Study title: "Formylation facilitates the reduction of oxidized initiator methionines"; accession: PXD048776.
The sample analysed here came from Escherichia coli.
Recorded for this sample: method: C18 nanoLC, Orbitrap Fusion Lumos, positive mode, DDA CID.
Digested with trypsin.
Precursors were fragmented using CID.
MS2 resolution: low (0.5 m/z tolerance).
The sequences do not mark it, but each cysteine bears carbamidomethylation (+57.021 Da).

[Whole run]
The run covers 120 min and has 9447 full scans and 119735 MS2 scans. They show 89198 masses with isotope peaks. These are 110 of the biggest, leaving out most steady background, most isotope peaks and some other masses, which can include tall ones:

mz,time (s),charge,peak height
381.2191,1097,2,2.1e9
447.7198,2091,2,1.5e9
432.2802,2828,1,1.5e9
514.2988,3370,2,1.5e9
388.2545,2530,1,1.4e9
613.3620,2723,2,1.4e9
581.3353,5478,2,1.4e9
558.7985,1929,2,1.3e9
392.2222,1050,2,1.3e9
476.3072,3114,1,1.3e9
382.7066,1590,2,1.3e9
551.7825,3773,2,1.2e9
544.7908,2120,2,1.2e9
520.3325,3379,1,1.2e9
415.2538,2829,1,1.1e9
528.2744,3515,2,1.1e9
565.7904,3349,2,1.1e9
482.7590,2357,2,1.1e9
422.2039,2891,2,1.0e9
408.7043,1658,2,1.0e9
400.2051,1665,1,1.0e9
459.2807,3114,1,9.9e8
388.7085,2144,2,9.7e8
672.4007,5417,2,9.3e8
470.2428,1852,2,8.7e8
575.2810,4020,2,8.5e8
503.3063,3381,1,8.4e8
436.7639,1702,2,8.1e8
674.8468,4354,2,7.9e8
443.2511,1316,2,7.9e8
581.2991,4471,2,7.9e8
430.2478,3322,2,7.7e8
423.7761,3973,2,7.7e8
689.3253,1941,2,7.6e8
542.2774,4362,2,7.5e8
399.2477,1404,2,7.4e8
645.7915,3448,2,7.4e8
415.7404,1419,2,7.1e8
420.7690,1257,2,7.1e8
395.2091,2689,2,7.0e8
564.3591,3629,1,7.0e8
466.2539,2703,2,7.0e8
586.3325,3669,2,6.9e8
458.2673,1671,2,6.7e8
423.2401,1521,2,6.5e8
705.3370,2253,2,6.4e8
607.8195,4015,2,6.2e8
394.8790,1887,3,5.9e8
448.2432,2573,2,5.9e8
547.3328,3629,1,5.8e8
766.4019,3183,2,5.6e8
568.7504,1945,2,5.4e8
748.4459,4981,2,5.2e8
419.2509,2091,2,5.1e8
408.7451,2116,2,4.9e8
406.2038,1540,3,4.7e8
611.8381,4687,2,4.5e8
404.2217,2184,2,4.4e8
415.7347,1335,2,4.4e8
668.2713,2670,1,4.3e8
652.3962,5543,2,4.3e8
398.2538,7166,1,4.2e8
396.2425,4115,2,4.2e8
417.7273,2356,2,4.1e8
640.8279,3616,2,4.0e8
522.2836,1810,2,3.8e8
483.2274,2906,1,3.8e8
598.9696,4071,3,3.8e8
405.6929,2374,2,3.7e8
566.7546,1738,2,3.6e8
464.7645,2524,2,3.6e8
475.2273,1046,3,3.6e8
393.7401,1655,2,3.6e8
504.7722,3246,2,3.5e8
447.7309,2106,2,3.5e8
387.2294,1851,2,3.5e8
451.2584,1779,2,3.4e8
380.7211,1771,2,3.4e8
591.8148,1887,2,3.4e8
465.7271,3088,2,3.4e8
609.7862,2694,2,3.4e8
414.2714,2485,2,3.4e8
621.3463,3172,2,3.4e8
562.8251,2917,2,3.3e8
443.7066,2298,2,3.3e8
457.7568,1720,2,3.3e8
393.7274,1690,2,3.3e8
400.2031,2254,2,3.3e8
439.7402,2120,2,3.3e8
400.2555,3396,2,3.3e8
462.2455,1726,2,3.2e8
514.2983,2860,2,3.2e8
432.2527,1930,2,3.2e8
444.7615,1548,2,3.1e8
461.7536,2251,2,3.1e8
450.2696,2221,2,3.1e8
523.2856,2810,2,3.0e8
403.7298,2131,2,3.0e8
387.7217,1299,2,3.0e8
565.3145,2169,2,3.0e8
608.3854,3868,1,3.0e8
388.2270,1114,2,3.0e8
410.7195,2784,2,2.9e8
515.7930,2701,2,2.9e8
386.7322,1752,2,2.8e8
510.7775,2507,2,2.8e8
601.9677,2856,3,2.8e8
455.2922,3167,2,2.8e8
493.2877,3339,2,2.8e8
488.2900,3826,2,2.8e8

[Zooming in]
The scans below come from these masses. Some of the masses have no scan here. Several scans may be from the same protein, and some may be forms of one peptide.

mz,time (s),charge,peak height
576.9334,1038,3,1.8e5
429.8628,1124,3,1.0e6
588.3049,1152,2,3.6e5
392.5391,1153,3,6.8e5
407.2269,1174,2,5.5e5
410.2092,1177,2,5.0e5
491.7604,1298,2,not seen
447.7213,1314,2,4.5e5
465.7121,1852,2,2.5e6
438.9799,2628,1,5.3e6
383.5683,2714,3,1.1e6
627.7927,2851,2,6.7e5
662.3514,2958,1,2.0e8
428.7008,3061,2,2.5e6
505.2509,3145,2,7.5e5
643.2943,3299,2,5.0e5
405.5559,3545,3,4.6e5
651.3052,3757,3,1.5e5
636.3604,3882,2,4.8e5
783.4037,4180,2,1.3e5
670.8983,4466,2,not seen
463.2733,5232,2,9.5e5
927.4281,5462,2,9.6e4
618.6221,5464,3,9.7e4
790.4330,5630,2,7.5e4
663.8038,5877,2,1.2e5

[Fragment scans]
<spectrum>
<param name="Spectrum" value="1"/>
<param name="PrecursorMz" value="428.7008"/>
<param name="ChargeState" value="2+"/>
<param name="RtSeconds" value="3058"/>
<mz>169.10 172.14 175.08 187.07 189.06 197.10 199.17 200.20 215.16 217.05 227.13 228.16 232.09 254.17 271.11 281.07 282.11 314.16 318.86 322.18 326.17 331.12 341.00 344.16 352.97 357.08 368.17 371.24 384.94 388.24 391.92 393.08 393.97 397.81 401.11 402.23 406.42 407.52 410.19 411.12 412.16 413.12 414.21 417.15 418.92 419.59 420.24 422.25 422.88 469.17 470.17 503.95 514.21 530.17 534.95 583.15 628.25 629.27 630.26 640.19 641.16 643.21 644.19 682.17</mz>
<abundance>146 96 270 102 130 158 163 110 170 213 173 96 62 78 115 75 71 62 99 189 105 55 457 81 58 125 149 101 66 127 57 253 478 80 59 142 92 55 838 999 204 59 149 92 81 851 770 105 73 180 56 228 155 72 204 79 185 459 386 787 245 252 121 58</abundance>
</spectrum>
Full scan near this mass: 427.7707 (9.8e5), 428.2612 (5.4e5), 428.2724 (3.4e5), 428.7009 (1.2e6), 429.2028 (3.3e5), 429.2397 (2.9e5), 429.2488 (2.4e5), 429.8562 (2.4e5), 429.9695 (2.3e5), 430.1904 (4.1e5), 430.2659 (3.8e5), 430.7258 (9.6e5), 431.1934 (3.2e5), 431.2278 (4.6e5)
Candidate sequences:
1. DTGNFFR (very strong, 99%)
Source protein: UPF0259 membrane protein YciC (yciC, P21365)
Annotation:
m/z 175.08: y1+
m/z 189.06: a2+
m/z 217.05: b2+
m/z 322.18: y2+
m/z 371.24: y6++
m/z 419.59: parent-H2O++
m/z 469.17: y3+
m/z 470.17: y3+ iso1
m/z 583.15: y4+
m/z 640.19: y5+
m/z 641.16: y5+ iso1
m/z 682.17: b6+

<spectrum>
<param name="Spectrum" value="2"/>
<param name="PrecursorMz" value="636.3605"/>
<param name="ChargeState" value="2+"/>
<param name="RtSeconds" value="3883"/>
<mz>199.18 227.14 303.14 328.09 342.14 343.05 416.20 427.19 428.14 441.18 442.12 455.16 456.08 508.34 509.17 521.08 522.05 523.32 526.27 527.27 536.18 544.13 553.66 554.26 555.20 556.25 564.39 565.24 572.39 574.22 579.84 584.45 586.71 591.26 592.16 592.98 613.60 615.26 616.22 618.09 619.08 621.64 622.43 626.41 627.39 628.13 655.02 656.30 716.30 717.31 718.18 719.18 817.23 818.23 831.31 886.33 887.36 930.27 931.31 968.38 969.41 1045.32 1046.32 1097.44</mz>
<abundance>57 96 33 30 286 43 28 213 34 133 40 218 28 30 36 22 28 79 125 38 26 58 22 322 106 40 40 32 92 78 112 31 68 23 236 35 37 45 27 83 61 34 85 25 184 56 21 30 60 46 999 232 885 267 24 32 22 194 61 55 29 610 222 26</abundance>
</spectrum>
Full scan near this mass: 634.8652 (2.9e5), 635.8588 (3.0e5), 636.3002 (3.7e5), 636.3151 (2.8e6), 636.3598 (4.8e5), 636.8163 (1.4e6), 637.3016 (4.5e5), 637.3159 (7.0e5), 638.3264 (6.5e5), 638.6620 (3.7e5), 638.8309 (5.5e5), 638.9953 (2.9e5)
Candidate sequences:
1. AALEGLTAQLQR at M+1 (strong, 90%)
Source protein: L-fuculokinase (fucK, Q8X6R3)
Annotation:
m/z 303.14: y2+
m/z 416.20: y3+
m/z 508.34: y9++
m/z 526.27: y4-H2O+
m/z 544.13: y4+
m/z 615.26: y5+
m/z 656.30: b7+
m/z 716.30: y6+

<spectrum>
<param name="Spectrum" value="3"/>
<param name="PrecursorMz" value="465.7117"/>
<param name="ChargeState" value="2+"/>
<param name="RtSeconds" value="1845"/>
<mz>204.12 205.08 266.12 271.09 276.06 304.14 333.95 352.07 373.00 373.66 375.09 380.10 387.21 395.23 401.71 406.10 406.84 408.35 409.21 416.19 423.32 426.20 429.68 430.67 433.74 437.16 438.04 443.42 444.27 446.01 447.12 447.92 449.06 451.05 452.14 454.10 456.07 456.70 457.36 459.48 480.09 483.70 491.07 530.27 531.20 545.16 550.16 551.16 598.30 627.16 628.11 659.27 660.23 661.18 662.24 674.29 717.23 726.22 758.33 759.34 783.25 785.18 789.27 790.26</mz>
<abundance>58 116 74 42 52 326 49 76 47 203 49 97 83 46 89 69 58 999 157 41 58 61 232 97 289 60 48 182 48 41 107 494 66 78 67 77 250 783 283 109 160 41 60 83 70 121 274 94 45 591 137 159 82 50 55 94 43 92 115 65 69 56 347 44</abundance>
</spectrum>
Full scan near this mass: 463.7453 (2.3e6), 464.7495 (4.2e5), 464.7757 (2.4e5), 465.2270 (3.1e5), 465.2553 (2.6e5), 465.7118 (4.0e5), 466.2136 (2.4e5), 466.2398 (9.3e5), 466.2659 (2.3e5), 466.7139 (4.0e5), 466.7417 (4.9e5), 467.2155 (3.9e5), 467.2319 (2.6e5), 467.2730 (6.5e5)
Candidate sequences:
1. M(ox)GVFASM(ox)R (very strong, 98%)
Source protein: UPF0259 membrane protein YciC (yciC, P21365)
Annotation:
m/z 205.08: b2+
m/z 276.06: a3+
m/z 304.14: b3+
m/z 409.21: y3+
m/z 456.70: parent-H2O++
m/z 480.09: y4+
m/z 627.16: y5+
m/z 628.11: y5+ iso1
m/z 726.22: y6+

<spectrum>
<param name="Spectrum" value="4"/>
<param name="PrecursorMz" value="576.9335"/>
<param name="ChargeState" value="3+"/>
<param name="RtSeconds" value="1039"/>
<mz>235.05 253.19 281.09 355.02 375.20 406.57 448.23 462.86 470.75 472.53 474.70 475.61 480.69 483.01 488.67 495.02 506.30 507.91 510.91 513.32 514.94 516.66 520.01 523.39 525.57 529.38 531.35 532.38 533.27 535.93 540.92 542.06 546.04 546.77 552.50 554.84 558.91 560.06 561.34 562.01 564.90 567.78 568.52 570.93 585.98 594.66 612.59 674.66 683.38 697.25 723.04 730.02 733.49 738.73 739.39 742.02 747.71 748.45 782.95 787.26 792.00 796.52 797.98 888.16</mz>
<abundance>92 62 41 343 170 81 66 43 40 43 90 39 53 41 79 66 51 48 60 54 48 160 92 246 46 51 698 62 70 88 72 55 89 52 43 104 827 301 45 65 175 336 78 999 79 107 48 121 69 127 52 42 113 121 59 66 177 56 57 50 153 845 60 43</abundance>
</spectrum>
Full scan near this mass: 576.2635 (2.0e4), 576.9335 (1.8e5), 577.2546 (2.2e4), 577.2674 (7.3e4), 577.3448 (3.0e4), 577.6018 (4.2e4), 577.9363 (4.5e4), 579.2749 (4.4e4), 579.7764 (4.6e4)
Candidate sequences:
1. HPEQCQHDHSVQVK (very strong, 99%)
Source protein: Zinc uptake regulation protein (zur, P0AC51)
Annotation:
m/z 235.05: b2+
m/z 406.57: y7++
m/z 516.66: b8++
m/z 531.35: y13+++
m/z 570.93: parent-H2O+++
m/z 683.38: y11++
m/z 697.25: y6+
m/z 738.73: y12-H2O++
m/z 747.71: y12++
m/z 792.00: b13++
m/z 796.52: y13++

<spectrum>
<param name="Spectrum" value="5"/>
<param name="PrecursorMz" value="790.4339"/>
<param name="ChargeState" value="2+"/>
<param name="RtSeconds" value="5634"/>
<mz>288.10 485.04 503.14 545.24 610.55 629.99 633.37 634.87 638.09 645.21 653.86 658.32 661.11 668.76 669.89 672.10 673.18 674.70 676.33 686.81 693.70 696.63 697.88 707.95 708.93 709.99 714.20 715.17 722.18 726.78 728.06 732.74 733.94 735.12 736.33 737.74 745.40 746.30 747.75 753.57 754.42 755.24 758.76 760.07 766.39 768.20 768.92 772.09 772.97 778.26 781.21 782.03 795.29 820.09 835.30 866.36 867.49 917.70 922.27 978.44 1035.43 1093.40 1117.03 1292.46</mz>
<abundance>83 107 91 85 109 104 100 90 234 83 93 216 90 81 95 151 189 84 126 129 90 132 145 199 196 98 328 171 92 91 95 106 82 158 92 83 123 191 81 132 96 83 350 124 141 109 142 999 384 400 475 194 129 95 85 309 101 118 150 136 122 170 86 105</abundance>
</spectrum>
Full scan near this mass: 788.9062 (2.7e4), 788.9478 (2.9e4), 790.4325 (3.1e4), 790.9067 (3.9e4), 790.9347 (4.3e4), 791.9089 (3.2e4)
Candidate sequences:
1. (pyro)-QYLVNLAHLQEIR (very strong, 99%)
Source protein: Transcriptional regulatory protein BtsR (btsR, P0DUE6)
Annotation:
m/z 288.10: y2+
m/z 545.24: y4+
m/z 658.32: y5+
m/z 714.20: b6+
m/z 715.17: b6+ iso1
m/z 768.20: b7-NH3+
m/z 778.26: y6-NH3+
m/z 781.21: parent-H2O++
m/z 795.29: y6+
m/z 866.36: y7+
m/z 867.49: y7+ iso1
m/z 922.27: b8+
m/z 1035.43: b9+
m/z 1093.40: y9+
m/z 1292.46: b11+

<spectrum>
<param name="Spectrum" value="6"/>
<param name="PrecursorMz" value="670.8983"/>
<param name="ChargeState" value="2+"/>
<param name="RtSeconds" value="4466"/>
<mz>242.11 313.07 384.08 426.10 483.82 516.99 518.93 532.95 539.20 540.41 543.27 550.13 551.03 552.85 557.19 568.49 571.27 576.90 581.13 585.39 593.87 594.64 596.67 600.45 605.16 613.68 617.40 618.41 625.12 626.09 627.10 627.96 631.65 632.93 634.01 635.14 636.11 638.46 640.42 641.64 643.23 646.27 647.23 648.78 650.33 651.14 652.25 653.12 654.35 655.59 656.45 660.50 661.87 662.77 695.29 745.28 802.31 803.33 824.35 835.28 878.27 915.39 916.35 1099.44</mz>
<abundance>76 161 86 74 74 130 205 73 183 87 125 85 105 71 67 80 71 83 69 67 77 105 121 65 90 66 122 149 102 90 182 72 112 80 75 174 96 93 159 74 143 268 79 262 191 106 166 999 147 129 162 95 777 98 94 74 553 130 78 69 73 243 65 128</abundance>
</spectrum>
Candidate sequences:
1. LQALLGVEQTIR (very strong, 99%)
Source protein: Sensor histidine kinase RcsC (rcsC, P0DMC5)
Annotation:
m/z 242.11: b2+
m/z 313.07: b3+
m/z 426.10: b4+
m/z 539.20: b5+
m/z 646.27: y5+
m/z 647.23: y5+ iso1
m/z 661.87: parent-H2O++
m/z 695.29: b7+
m/z 745.28: y6+
m/z 802.31: y7+
m/z 803.33: y7+ iso1
m/z 824.35: b8+
m/z 915.39: y8+
m/z 916.35: y8+ iso1
m/z 1099.44: y10+

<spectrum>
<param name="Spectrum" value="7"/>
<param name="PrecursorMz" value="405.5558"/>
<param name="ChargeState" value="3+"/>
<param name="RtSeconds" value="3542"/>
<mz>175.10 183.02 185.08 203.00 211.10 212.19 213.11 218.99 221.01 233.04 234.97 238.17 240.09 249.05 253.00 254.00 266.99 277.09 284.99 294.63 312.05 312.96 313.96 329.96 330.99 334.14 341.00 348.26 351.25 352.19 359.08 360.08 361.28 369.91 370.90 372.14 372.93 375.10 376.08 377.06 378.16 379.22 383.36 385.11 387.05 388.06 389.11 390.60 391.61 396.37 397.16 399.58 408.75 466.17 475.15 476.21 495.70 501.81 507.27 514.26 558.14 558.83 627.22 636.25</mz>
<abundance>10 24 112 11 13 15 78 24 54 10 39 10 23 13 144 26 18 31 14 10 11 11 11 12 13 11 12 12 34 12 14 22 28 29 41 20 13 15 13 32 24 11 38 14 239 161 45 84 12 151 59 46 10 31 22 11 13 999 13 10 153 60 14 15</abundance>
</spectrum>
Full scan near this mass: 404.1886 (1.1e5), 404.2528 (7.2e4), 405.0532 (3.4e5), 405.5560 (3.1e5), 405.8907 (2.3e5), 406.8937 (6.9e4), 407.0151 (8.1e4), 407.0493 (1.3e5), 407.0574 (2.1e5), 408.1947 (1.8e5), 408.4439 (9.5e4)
Candidate sequences:
1. VLADDILYHR (very strong, 99%)
Source protein: Uncharacterized protein YhfK (yhfK, P45537)
Annotation:
m/z 185.08: a2+
m/z 213.11: b2+
m/z 351.25: y5++
m/z 370.90: b7++
m/z 475.15: y3+
m/z 501.81: y8++
m/z 558.14: y9++

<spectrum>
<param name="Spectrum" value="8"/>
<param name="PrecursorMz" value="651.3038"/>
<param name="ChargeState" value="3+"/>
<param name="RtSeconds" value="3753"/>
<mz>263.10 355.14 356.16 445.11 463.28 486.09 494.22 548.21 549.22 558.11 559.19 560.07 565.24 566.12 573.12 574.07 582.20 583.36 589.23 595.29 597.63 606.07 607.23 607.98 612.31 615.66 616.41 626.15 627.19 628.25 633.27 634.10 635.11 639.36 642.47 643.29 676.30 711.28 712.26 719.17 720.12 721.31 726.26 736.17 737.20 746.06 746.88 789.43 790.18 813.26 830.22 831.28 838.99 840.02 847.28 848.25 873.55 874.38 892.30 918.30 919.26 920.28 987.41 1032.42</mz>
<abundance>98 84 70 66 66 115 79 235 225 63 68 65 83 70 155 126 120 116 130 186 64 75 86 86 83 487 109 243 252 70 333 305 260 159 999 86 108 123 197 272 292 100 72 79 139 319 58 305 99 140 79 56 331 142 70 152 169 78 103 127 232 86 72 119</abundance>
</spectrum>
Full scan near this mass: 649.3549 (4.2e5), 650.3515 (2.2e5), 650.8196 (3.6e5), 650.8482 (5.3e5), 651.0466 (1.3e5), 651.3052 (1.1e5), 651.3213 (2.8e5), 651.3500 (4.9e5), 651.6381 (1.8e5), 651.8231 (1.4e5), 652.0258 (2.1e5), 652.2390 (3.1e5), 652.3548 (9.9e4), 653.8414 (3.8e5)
Candidate sequences: unidentified

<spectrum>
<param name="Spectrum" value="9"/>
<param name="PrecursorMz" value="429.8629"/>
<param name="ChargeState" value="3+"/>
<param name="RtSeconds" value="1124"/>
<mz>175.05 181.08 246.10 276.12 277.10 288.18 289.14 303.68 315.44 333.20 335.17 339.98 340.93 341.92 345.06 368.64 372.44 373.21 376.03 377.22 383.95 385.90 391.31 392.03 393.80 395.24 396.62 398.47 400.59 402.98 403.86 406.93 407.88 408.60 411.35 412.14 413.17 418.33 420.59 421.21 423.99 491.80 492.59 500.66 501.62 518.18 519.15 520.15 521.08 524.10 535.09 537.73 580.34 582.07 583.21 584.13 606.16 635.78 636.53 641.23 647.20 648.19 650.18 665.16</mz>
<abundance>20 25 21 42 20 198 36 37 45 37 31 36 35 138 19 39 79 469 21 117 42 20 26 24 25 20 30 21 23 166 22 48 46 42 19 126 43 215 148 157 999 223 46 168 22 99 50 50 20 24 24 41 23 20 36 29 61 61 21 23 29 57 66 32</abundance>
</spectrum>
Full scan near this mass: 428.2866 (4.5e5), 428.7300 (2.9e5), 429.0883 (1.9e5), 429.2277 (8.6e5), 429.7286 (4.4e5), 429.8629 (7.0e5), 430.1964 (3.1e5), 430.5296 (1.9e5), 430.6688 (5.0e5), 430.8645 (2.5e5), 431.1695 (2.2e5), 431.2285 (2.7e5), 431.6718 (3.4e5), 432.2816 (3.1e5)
Candidate sequences:
1. QGTHQAM(ox)DDIR (very strong, 99%)
Source protein: Oligoribonuclease (orn, Q8XDP0)
Annotation:
m/z 175.05: y1+
m/z 288.18: y2+
m/z 402.98: y3+
m/z 403.86: y3+ iso1
m/z 491.80: b9-H2O++
m/z 500.66: b9++
m/z 518.18: y4+
m/z 665.16: y5+

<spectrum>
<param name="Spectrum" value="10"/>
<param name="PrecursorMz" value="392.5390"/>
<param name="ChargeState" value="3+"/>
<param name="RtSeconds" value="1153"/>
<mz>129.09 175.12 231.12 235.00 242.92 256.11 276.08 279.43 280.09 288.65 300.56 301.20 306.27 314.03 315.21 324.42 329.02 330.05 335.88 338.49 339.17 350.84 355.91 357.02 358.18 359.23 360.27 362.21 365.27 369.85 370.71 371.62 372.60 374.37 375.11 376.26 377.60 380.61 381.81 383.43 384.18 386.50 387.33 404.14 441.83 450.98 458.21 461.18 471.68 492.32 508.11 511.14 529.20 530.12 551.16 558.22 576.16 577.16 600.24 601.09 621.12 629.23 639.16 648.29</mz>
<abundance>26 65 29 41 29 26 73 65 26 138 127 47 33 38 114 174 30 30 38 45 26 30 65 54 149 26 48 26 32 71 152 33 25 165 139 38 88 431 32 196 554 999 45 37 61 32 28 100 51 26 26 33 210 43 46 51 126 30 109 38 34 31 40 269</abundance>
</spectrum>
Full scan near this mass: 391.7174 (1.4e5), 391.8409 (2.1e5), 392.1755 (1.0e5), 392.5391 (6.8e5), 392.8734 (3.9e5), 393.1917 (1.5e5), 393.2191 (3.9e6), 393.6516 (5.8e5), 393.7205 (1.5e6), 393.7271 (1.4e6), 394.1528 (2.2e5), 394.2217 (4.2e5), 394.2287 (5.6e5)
Candidate sequences:
1. KDLTAADGQTR (very strong, 99%)
Source protein: Chaperedoxin (cnoX, P77395)
Annotation:
m/z 175.12: y1+
m/z 276.08: y2+
m/z 288.65: y5++
m/z 300.56: b6++
m/z 315.21: y6-H2O++
m/z 324.42: y6++
m/z 339.17: b3-H2O+
m/z 358.18: b7++
m/z 377.60: b8-H2O++
m/z 404.14: y3+
m/z 458.21: b4+
m/z 461.18: y4+
m/z 529.20: b5+
m/z 530.12: b5+ iso1
m/z 576.16: y5+
m/z 577.16: y5+ iso1
m/z 600.24: b6+
m/z 601.09: b6+ iso1

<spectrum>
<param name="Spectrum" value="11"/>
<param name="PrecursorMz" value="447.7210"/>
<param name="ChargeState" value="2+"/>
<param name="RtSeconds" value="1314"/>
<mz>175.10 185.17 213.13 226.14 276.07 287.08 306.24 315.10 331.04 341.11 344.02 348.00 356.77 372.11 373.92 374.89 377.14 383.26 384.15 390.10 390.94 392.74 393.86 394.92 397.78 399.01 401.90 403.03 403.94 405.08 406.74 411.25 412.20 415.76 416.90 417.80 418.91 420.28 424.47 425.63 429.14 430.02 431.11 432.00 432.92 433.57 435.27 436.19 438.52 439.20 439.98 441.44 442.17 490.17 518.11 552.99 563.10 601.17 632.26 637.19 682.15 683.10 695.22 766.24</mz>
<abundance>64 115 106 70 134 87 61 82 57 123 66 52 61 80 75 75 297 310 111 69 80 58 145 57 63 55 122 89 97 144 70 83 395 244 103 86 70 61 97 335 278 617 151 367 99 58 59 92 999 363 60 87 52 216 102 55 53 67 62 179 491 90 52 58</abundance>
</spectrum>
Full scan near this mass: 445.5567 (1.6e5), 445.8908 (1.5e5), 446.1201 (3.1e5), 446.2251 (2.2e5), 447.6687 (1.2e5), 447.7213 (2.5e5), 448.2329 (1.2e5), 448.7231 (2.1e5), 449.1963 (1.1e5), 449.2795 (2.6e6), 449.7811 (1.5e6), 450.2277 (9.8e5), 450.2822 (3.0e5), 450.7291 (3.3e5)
Candidate sequences:
1. AGEM(ox)LTTR (very strong, 99%)
Source protein: Exodeoxyribonuclease 7 large subunit (xseA, P04994)
Annotation:
m/z 175.10: y1+
m/z 276.07: y2+
m/z 377.14: y3+
m/z 405.08: b4+
m/z 412.20: y7++
m/z 438.52: parent-H2O++
m/z 490.17: y4+
m/z 518.11: b5+
m/z 601.17: b6-H2O+
m/z 637.19: y5+
m/z 766.24: y6+

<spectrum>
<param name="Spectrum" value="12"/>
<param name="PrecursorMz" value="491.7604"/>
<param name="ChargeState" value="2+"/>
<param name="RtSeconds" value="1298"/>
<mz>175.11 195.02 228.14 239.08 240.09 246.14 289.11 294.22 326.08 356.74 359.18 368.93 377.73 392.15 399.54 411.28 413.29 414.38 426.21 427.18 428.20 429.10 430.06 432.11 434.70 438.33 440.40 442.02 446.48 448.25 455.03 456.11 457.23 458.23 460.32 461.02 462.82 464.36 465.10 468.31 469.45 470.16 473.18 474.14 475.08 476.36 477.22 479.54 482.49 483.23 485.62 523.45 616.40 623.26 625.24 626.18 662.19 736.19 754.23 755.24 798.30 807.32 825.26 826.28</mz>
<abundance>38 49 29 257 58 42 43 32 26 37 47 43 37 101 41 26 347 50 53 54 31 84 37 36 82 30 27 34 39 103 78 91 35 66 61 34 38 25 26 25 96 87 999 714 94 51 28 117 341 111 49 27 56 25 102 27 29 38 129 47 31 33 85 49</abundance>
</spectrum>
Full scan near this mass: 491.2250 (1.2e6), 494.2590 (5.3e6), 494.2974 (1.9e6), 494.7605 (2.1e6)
Candidate sequences:
1. GVAEEHIAR at M+1 (very strong, 99%)
Source protein: Uncharacterized protein YqeB (yqeB, Q46808)
Annotation:
m/z 175.11: y1+
m/z 246.14: y2+
m/z 359.18: y3+
m/z 413.29: y7++
m/z 482.49: parent-H2O++
m/z 623.26: b6+
m/z 625.24: y5+
m/z 626.18: y5+ iso1
m/z 754.23: y6+
m/z 755.24: y6+ iso1
m/z 825.26: y7+
m/z 826.28: y7+ iso1

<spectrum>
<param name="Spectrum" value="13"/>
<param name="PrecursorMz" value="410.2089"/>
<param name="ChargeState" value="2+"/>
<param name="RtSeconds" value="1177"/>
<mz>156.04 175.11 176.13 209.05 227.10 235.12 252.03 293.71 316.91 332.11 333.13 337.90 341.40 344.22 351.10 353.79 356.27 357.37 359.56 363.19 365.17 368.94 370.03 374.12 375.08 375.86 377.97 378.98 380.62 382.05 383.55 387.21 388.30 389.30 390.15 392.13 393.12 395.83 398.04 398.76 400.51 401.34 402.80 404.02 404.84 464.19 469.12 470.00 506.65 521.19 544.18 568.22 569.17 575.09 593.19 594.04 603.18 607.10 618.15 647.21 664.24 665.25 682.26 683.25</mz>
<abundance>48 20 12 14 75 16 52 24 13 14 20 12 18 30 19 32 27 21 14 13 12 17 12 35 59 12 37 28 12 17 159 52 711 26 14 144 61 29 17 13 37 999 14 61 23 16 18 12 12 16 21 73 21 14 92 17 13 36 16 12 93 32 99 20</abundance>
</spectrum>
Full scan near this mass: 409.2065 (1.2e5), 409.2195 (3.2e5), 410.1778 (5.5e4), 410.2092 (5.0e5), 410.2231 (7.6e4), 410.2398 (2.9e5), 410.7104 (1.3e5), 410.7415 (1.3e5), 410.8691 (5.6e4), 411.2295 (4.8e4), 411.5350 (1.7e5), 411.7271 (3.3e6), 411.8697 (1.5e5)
Candidate sequences:
1. HNVIEAH (very strong, 99%)
Source protein: Zinc uptake regulation protein (zur, P0AC51)
Annotation:
m/z 156.04: y1+
m/z 227.10: y2+
m/z 252.03: b2+
m/z 401.34: parent-H2O++
m/z 568.22: y5+
m/z 569.17: y5+ iso1
m/z 593.19: b5+
m/z 594.04: b5+ iso1
m/z 664.24: b6+
m/z 682.26: y6+
m/z 683.25: y6+ iso1

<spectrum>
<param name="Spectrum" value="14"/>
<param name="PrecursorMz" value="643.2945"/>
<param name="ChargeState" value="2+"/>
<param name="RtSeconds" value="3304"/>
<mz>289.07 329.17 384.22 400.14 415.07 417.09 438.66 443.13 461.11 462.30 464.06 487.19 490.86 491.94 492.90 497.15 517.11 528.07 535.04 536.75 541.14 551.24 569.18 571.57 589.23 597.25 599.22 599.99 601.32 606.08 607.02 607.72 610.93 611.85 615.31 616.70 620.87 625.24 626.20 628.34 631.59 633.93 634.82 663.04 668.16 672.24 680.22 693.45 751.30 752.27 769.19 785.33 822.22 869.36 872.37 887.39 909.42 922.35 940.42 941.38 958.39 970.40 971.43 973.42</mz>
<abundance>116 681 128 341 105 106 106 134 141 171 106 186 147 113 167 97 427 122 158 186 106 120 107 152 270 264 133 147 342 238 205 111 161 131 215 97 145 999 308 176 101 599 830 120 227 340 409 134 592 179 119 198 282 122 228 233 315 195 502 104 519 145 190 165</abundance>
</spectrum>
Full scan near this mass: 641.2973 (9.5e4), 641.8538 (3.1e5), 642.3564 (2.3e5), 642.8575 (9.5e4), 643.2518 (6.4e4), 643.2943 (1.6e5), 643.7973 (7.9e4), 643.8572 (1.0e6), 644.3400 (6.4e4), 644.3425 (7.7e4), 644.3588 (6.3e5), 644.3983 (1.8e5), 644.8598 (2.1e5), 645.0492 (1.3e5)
Candidate sequences:
1. DNFSAAYDLNR (very strong, 99%)
Source protein: Sensor histidine kinase RcsC (rcsC, P0DMC5)
Annotation:
m/z 289.07: y2+
m/z 464.06: b4+
m/z 517.11: y4+
m/z 535.04: b5+
m/z 606.08: b6+
m/z 633.93: parent-H2O++
m/z 680.22: y5+
m/z 751.30: y6+
m/z 752.27: y6+ iso1
m/z 769.19: b7+
m/z 822.22: y7+
m/z 909.42: y8+

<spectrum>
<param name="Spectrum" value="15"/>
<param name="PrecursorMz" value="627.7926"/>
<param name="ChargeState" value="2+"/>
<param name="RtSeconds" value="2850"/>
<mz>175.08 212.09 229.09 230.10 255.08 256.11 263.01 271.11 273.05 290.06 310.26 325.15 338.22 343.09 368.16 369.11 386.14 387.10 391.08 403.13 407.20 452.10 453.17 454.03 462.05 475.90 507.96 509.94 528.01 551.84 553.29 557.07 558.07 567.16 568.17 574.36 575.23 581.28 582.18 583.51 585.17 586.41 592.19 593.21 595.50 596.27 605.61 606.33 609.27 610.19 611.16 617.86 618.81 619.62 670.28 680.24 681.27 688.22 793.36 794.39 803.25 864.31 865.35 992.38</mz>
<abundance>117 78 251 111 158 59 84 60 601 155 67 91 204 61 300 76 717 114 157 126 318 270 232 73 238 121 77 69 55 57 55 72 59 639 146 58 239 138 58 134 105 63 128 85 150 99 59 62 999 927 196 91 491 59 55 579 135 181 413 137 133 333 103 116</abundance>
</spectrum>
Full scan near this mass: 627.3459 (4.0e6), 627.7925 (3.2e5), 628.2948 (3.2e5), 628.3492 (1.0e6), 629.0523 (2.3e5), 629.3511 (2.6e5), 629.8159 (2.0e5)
Candidate sequences:
1. M(ox)DQALLDGGYR (very strong, 99%)
Source protein: Uncharacterized protein YjdI (yjdI, P0AF60)
Annotation:
m/z 175.08: y1+
m/z 263.01: b2+
m/z 338.22: y2+
m/z 391.08: b3+
m/z 452.10: y4+
m/z 462.05: b4+
m/z 557.07: b5-H2O+
m/z 567.16: y5+
m/z 568.17: y5+ iso1
m/z 575.23: b5+
m/z 618.81: parent-H2O++
m/z 670.28: b6-H2O+
m/z 680.24: y6+
m/z 681.27: y6+ iso1
m/z 688.22: b6+
m/z 793.36: y7+
m/z 794.39: y7+ iso1
m/z 803.25: b7+
m/z 864.31: y8+
m/z 865.35: y8+ iso1
m/z 992.38: y9+

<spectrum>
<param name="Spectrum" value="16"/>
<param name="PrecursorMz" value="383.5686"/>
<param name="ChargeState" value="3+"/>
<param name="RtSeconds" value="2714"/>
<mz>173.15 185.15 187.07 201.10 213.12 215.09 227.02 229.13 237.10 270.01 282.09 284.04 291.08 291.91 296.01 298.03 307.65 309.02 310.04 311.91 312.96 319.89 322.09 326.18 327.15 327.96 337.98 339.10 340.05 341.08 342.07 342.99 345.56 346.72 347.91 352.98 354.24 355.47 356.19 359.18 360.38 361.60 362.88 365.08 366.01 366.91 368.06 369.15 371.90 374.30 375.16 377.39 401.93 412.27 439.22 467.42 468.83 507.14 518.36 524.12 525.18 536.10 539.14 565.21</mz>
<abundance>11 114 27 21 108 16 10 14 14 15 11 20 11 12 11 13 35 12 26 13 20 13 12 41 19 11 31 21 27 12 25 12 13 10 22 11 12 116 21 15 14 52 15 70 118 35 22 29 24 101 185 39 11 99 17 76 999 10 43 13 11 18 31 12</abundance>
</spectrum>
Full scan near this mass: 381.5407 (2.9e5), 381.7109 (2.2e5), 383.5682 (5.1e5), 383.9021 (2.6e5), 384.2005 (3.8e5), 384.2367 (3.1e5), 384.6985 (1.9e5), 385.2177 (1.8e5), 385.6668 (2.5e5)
Candidate sequences:
1. LVLIGAGHVNR (very strong, 99%)
Source protein: Uncharacterized protein YqeB (yqeB, Q46808)
Annotation:
m/z 185.15: a2+
m/z 213.12: b2+
m/z 326.18: b3+
m/z 355.47: y7++
m/z 412.27: y8++
m/z 468.83: y9++
m/z 518.36: y10++

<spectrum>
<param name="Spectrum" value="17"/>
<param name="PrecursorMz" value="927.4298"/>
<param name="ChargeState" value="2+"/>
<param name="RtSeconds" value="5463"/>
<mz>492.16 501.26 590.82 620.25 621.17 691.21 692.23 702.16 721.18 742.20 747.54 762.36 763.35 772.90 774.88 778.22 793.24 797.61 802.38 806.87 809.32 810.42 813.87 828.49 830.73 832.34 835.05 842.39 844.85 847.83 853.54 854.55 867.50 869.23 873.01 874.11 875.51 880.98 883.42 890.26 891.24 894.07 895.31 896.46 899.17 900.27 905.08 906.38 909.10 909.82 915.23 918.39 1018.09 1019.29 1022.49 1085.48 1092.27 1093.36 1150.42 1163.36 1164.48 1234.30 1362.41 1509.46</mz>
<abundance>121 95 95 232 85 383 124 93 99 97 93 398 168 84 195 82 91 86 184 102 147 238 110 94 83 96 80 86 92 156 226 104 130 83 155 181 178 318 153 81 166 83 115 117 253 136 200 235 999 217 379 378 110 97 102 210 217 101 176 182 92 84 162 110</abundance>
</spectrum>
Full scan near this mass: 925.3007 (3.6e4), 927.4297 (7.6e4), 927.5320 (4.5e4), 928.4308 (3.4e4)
Candidate sequences:
1. LDCDAEQM(ox)IAAQFGLR (very strong, 99%)
Source protein: Chaperedoxin (cnoX, P77395)
Annotation:
m/z 492.16: y4+
m/z 620.25: y5+
m/z 621.17: y5+ iso1
m/z 691.21: y6+
m/z 692.23: y6+ iso1
m/z 762.36: y7+
m/z 763.35: y7+ iso1
m/z 832.34: b7+
m/z 875.51: y8+
m/z 918.39: parent-H2O++
m/z 1022.49: y9+
m/z 1092.27: b9+
m/z 1093.36: b9+ iso1
m/z 1150.42: y10+
m/z 1163.36: b10+
m/z 1164.48: b10+ iso1
m/z 1234.30: b11+
m/z 1362.41: b12+
m/z 1509.46: b13+

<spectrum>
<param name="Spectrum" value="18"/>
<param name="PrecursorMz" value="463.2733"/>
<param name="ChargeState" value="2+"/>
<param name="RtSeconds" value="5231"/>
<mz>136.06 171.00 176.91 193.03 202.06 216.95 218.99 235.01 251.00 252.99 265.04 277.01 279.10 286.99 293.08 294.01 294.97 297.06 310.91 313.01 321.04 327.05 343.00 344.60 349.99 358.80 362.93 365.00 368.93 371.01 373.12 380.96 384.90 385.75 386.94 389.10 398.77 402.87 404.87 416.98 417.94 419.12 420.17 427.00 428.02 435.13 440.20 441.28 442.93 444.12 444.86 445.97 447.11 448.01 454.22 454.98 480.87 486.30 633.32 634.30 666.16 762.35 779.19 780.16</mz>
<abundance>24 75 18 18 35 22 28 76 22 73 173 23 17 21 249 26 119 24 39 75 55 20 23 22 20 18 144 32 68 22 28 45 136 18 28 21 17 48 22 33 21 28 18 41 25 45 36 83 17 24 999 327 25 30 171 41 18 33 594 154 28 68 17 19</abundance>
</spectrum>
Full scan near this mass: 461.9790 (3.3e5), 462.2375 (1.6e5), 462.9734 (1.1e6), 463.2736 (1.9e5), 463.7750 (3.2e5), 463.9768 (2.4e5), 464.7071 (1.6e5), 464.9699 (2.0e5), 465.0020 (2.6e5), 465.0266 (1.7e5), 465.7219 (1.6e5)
Candidate sequences:
1. YEFLLLK (very strong, 99%)
Source protein: Transcriptional regulatory protein CreB (creB, P08368)
Annotation:
m/z 265.04: a2+
m/z 293.08: b2+
m/z 373.12: y3+
m/z 440.20: b3+
m/z 454.22: parent-H2O++
m/z 486.30: y4+
m/z 633.32: y5+
m/z 634.30: y5+ iso1
m/z 666.16: b5+

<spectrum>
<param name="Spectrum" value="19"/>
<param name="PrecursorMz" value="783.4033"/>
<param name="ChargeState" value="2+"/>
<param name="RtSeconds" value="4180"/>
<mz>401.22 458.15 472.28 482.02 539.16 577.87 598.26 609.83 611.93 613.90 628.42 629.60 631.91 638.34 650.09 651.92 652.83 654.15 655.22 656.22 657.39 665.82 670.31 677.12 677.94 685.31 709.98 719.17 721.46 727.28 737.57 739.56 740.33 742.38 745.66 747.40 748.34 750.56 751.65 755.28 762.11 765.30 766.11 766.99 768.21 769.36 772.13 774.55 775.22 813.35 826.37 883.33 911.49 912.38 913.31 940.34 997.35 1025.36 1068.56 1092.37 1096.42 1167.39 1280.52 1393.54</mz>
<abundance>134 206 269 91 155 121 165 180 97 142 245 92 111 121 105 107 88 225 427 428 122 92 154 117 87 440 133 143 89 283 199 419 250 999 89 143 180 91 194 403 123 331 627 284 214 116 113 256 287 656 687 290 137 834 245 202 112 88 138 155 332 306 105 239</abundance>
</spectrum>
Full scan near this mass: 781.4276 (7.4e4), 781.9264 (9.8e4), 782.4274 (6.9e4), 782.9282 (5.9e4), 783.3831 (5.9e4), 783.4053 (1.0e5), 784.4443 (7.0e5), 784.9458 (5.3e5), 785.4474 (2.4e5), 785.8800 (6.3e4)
Candidate sequences:
1. LLADQLGSLGYQCK (very strong, 99%)
Source protein: Sensor histidine kinase RcsC (rcsC, P0DMC5)
Annotation:
m/z 598.26: y4+
m/z 654.15: b6+
m/z 655.22: y5+
m/z 670.31: y12++
m/z 774.55: parent-H2O++
m/z 911.49: b9+
m/z 912.38: y8+
m/z 913.31: y8+ iso1
m/z 1025.36: y9+

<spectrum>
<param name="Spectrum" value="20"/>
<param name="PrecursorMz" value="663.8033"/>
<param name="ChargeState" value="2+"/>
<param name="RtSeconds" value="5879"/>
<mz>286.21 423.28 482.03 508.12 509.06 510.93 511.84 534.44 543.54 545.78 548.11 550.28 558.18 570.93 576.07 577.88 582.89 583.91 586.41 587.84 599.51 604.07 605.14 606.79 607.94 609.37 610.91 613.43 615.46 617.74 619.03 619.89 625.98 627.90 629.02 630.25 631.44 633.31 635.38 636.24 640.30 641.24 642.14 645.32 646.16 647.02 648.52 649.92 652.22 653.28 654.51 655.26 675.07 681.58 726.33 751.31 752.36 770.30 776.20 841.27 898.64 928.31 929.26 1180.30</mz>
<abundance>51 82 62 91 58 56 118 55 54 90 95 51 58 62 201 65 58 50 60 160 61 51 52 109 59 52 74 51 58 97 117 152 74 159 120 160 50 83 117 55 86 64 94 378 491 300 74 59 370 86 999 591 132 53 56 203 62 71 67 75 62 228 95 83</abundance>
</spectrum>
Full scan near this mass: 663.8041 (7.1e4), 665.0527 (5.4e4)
Candidate sequences:
1. (pyro)-QYDWVTQFEK (very strong, 98%)
Source protein: Bifunctional polyhydroxybutyrate synthase / ABC transporter periplasmic binding protein (ydcS, P76108)
Annotation:
m/z 423.28: y3+
m/z 548.11: a4+
m/z 558.18: b4-H2O+
m/z 576.07: b4+
m/z 652.22: y5+
m/z 653.28: y5+ iso1
m/z 654.51: parent-H2O++
m/z 675.07: b5+
m/z 751.31: y6+
m/z 752.36: y6+ iso1
m/z 776.20: b6+
m/z 1180.30: b9+

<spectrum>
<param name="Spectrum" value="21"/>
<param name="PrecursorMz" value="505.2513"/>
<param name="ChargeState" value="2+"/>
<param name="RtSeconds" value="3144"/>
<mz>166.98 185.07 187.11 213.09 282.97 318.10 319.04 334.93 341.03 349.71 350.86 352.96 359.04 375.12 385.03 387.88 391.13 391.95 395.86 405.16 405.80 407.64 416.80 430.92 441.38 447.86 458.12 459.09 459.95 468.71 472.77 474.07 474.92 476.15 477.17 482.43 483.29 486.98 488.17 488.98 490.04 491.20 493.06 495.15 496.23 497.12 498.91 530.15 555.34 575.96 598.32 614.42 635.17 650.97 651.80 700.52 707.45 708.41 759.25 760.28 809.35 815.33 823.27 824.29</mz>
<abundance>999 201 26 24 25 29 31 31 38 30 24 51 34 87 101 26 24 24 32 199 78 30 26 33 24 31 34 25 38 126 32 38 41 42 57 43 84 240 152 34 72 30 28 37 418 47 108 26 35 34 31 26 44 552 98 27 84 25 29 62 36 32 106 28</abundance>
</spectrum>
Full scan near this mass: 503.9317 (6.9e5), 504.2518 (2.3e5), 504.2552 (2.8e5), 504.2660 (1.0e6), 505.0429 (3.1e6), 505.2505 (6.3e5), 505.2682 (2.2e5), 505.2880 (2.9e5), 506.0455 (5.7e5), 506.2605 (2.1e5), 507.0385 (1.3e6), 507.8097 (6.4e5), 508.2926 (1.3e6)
Candidate sequences:
1. ADGDYLSIR (strong, 95%)
Source protein: Sensor histidine kinase RcsC (rcsC, P0DMC5)
Annotation:
m/z 187.11: b2+
m/z 341.03: b4-H2O+
m/z 359.04: b4+
m/z 375.12: y3+
m/z 488.17: y4+
m/z 488.98: y4+ iso1
m/z 496.23: parent-H2O++
m/z 635.17: b6+
m/z 823.27: y7+
m/z 824.29: y7+ iso1

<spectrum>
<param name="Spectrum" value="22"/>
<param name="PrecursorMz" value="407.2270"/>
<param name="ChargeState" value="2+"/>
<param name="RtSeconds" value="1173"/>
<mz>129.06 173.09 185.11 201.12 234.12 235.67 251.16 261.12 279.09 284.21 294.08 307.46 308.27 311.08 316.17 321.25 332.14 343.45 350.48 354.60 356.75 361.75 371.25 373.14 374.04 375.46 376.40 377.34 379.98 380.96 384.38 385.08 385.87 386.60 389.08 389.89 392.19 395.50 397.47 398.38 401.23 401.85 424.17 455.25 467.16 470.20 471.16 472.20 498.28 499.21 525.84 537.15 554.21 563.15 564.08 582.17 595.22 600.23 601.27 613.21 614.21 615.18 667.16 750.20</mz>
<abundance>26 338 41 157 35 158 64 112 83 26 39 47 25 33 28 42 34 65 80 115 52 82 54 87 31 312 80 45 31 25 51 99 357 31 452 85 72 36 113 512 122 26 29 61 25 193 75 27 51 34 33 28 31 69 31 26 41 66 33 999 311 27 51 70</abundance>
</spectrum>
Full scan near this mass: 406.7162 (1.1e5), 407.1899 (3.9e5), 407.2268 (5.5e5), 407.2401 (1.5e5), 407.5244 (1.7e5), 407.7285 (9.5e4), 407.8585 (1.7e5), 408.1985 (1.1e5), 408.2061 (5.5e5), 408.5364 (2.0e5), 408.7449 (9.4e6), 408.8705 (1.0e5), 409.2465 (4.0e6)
Candidate sequences:
1. TVDTHIK (very strong, 98%)
Source protein: Transcriptional regulatory protein CreB (creB, P08368)
Annotation:
m/z 129.06: y1-H2O+
m/z 173.09: a2+
m/z 201.12: b2+
m/z 316.17: b3+
m/z 397.47: y3+
m/z 398.38: parent-H2O++
m/z 498.28: y4+
m/z 554.21: b5+
m/z 595.22: y5-H2O+
m/z 613.21: y5+
m/z 614.21: y5+ iso1

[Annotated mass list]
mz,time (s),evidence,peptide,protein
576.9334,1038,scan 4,HPEQCQHDHSVQVK,zur
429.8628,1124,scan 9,QGTHQAM(ox)DDIR,orn
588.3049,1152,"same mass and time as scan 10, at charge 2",KDLTAADGQTR,cnoX
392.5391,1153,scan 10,KDLTAADGQTR,cnoX
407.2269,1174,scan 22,TVDTHIK,creB
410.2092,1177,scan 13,HNVIEAH,zur
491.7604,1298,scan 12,GVAEEHIAR at M+1,yqeB
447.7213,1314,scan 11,AGEM(ox)LTTR,xseA
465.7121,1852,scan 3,M(ox)GVFASM(ox)R,yciC
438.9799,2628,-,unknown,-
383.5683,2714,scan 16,LVLIGAGHVNR,yqeB
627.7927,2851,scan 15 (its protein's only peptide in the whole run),M(ox)DQALLDGGYR,yjdI (rests on one peptide)
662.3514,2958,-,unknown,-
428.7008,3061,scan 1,DTGNFFR,yciC
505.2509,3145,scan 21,ADGDYLSIR,rcsC
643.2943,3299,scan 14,DNFSAAYDLNR,rcsC
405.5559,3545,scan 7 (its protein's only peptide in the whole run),VLADDILYHR,yhfK (rests on one peptide)
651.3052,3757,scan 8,unknown,-
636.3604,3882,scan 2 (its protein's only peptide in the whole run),AALEGLTAQLQR at M+1,fucK (rests on one peptide)
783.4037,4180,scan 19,LLADQLGSLGYQCK,rcsC
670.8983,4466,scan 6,LQALLGVEQTIR,rcsC
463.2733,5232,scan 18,YEFLLLK,creB
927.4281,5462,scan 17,LDCDAEQM(ox)IAAQFGLR,cnoX
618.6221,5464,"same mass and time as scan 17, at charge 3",LDCDAEQM(ox)IAAQFGLR,cnoX
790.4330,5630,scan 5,(pyro)-QYLVNLAHLQEIR,btsR
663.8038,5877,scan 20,(pyro)-QYDWVTQFEK,ydcS

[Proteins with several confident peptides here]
- Scans 1 and 3: 2 peptides of UPF0259 membrane protein YciC (yciC, P21365). These scans cover residues 11-17 and 170-177 of its 247 residues.
- Scans 4 and 13: 2 peptides of Zinc uptake regulation protein (zur, P0AC51). These scans cover residues 134-140 and 154-167 of its 171 residues.
- Scans 6, 14, 19 and 21: 4 peptides of Sensor histidine kinase RcsC (rcsC, P0DMC5). These scans cover residues 134-144, 219-230, 612-620 and 839-852 of its 949 residues.
- Scans 10 and 17: 2 peptides of Chaperedoxin (cnoX, P77395). These scans cover residues 61-76 and 245-255 of its 284 residues.
- Scans 12 and 16: 2 peptides of Uncharacterized protein YqeB (yqeB, Q46808). These scans cover residues 106-116 and 214-222 of its 541 residues.
- Scans 18 and 22: 2 peptides of Transcriptional regulatory protein CreB (creB, P08368). These scans cover residues 158-164 and 194-200 of its 229 residues.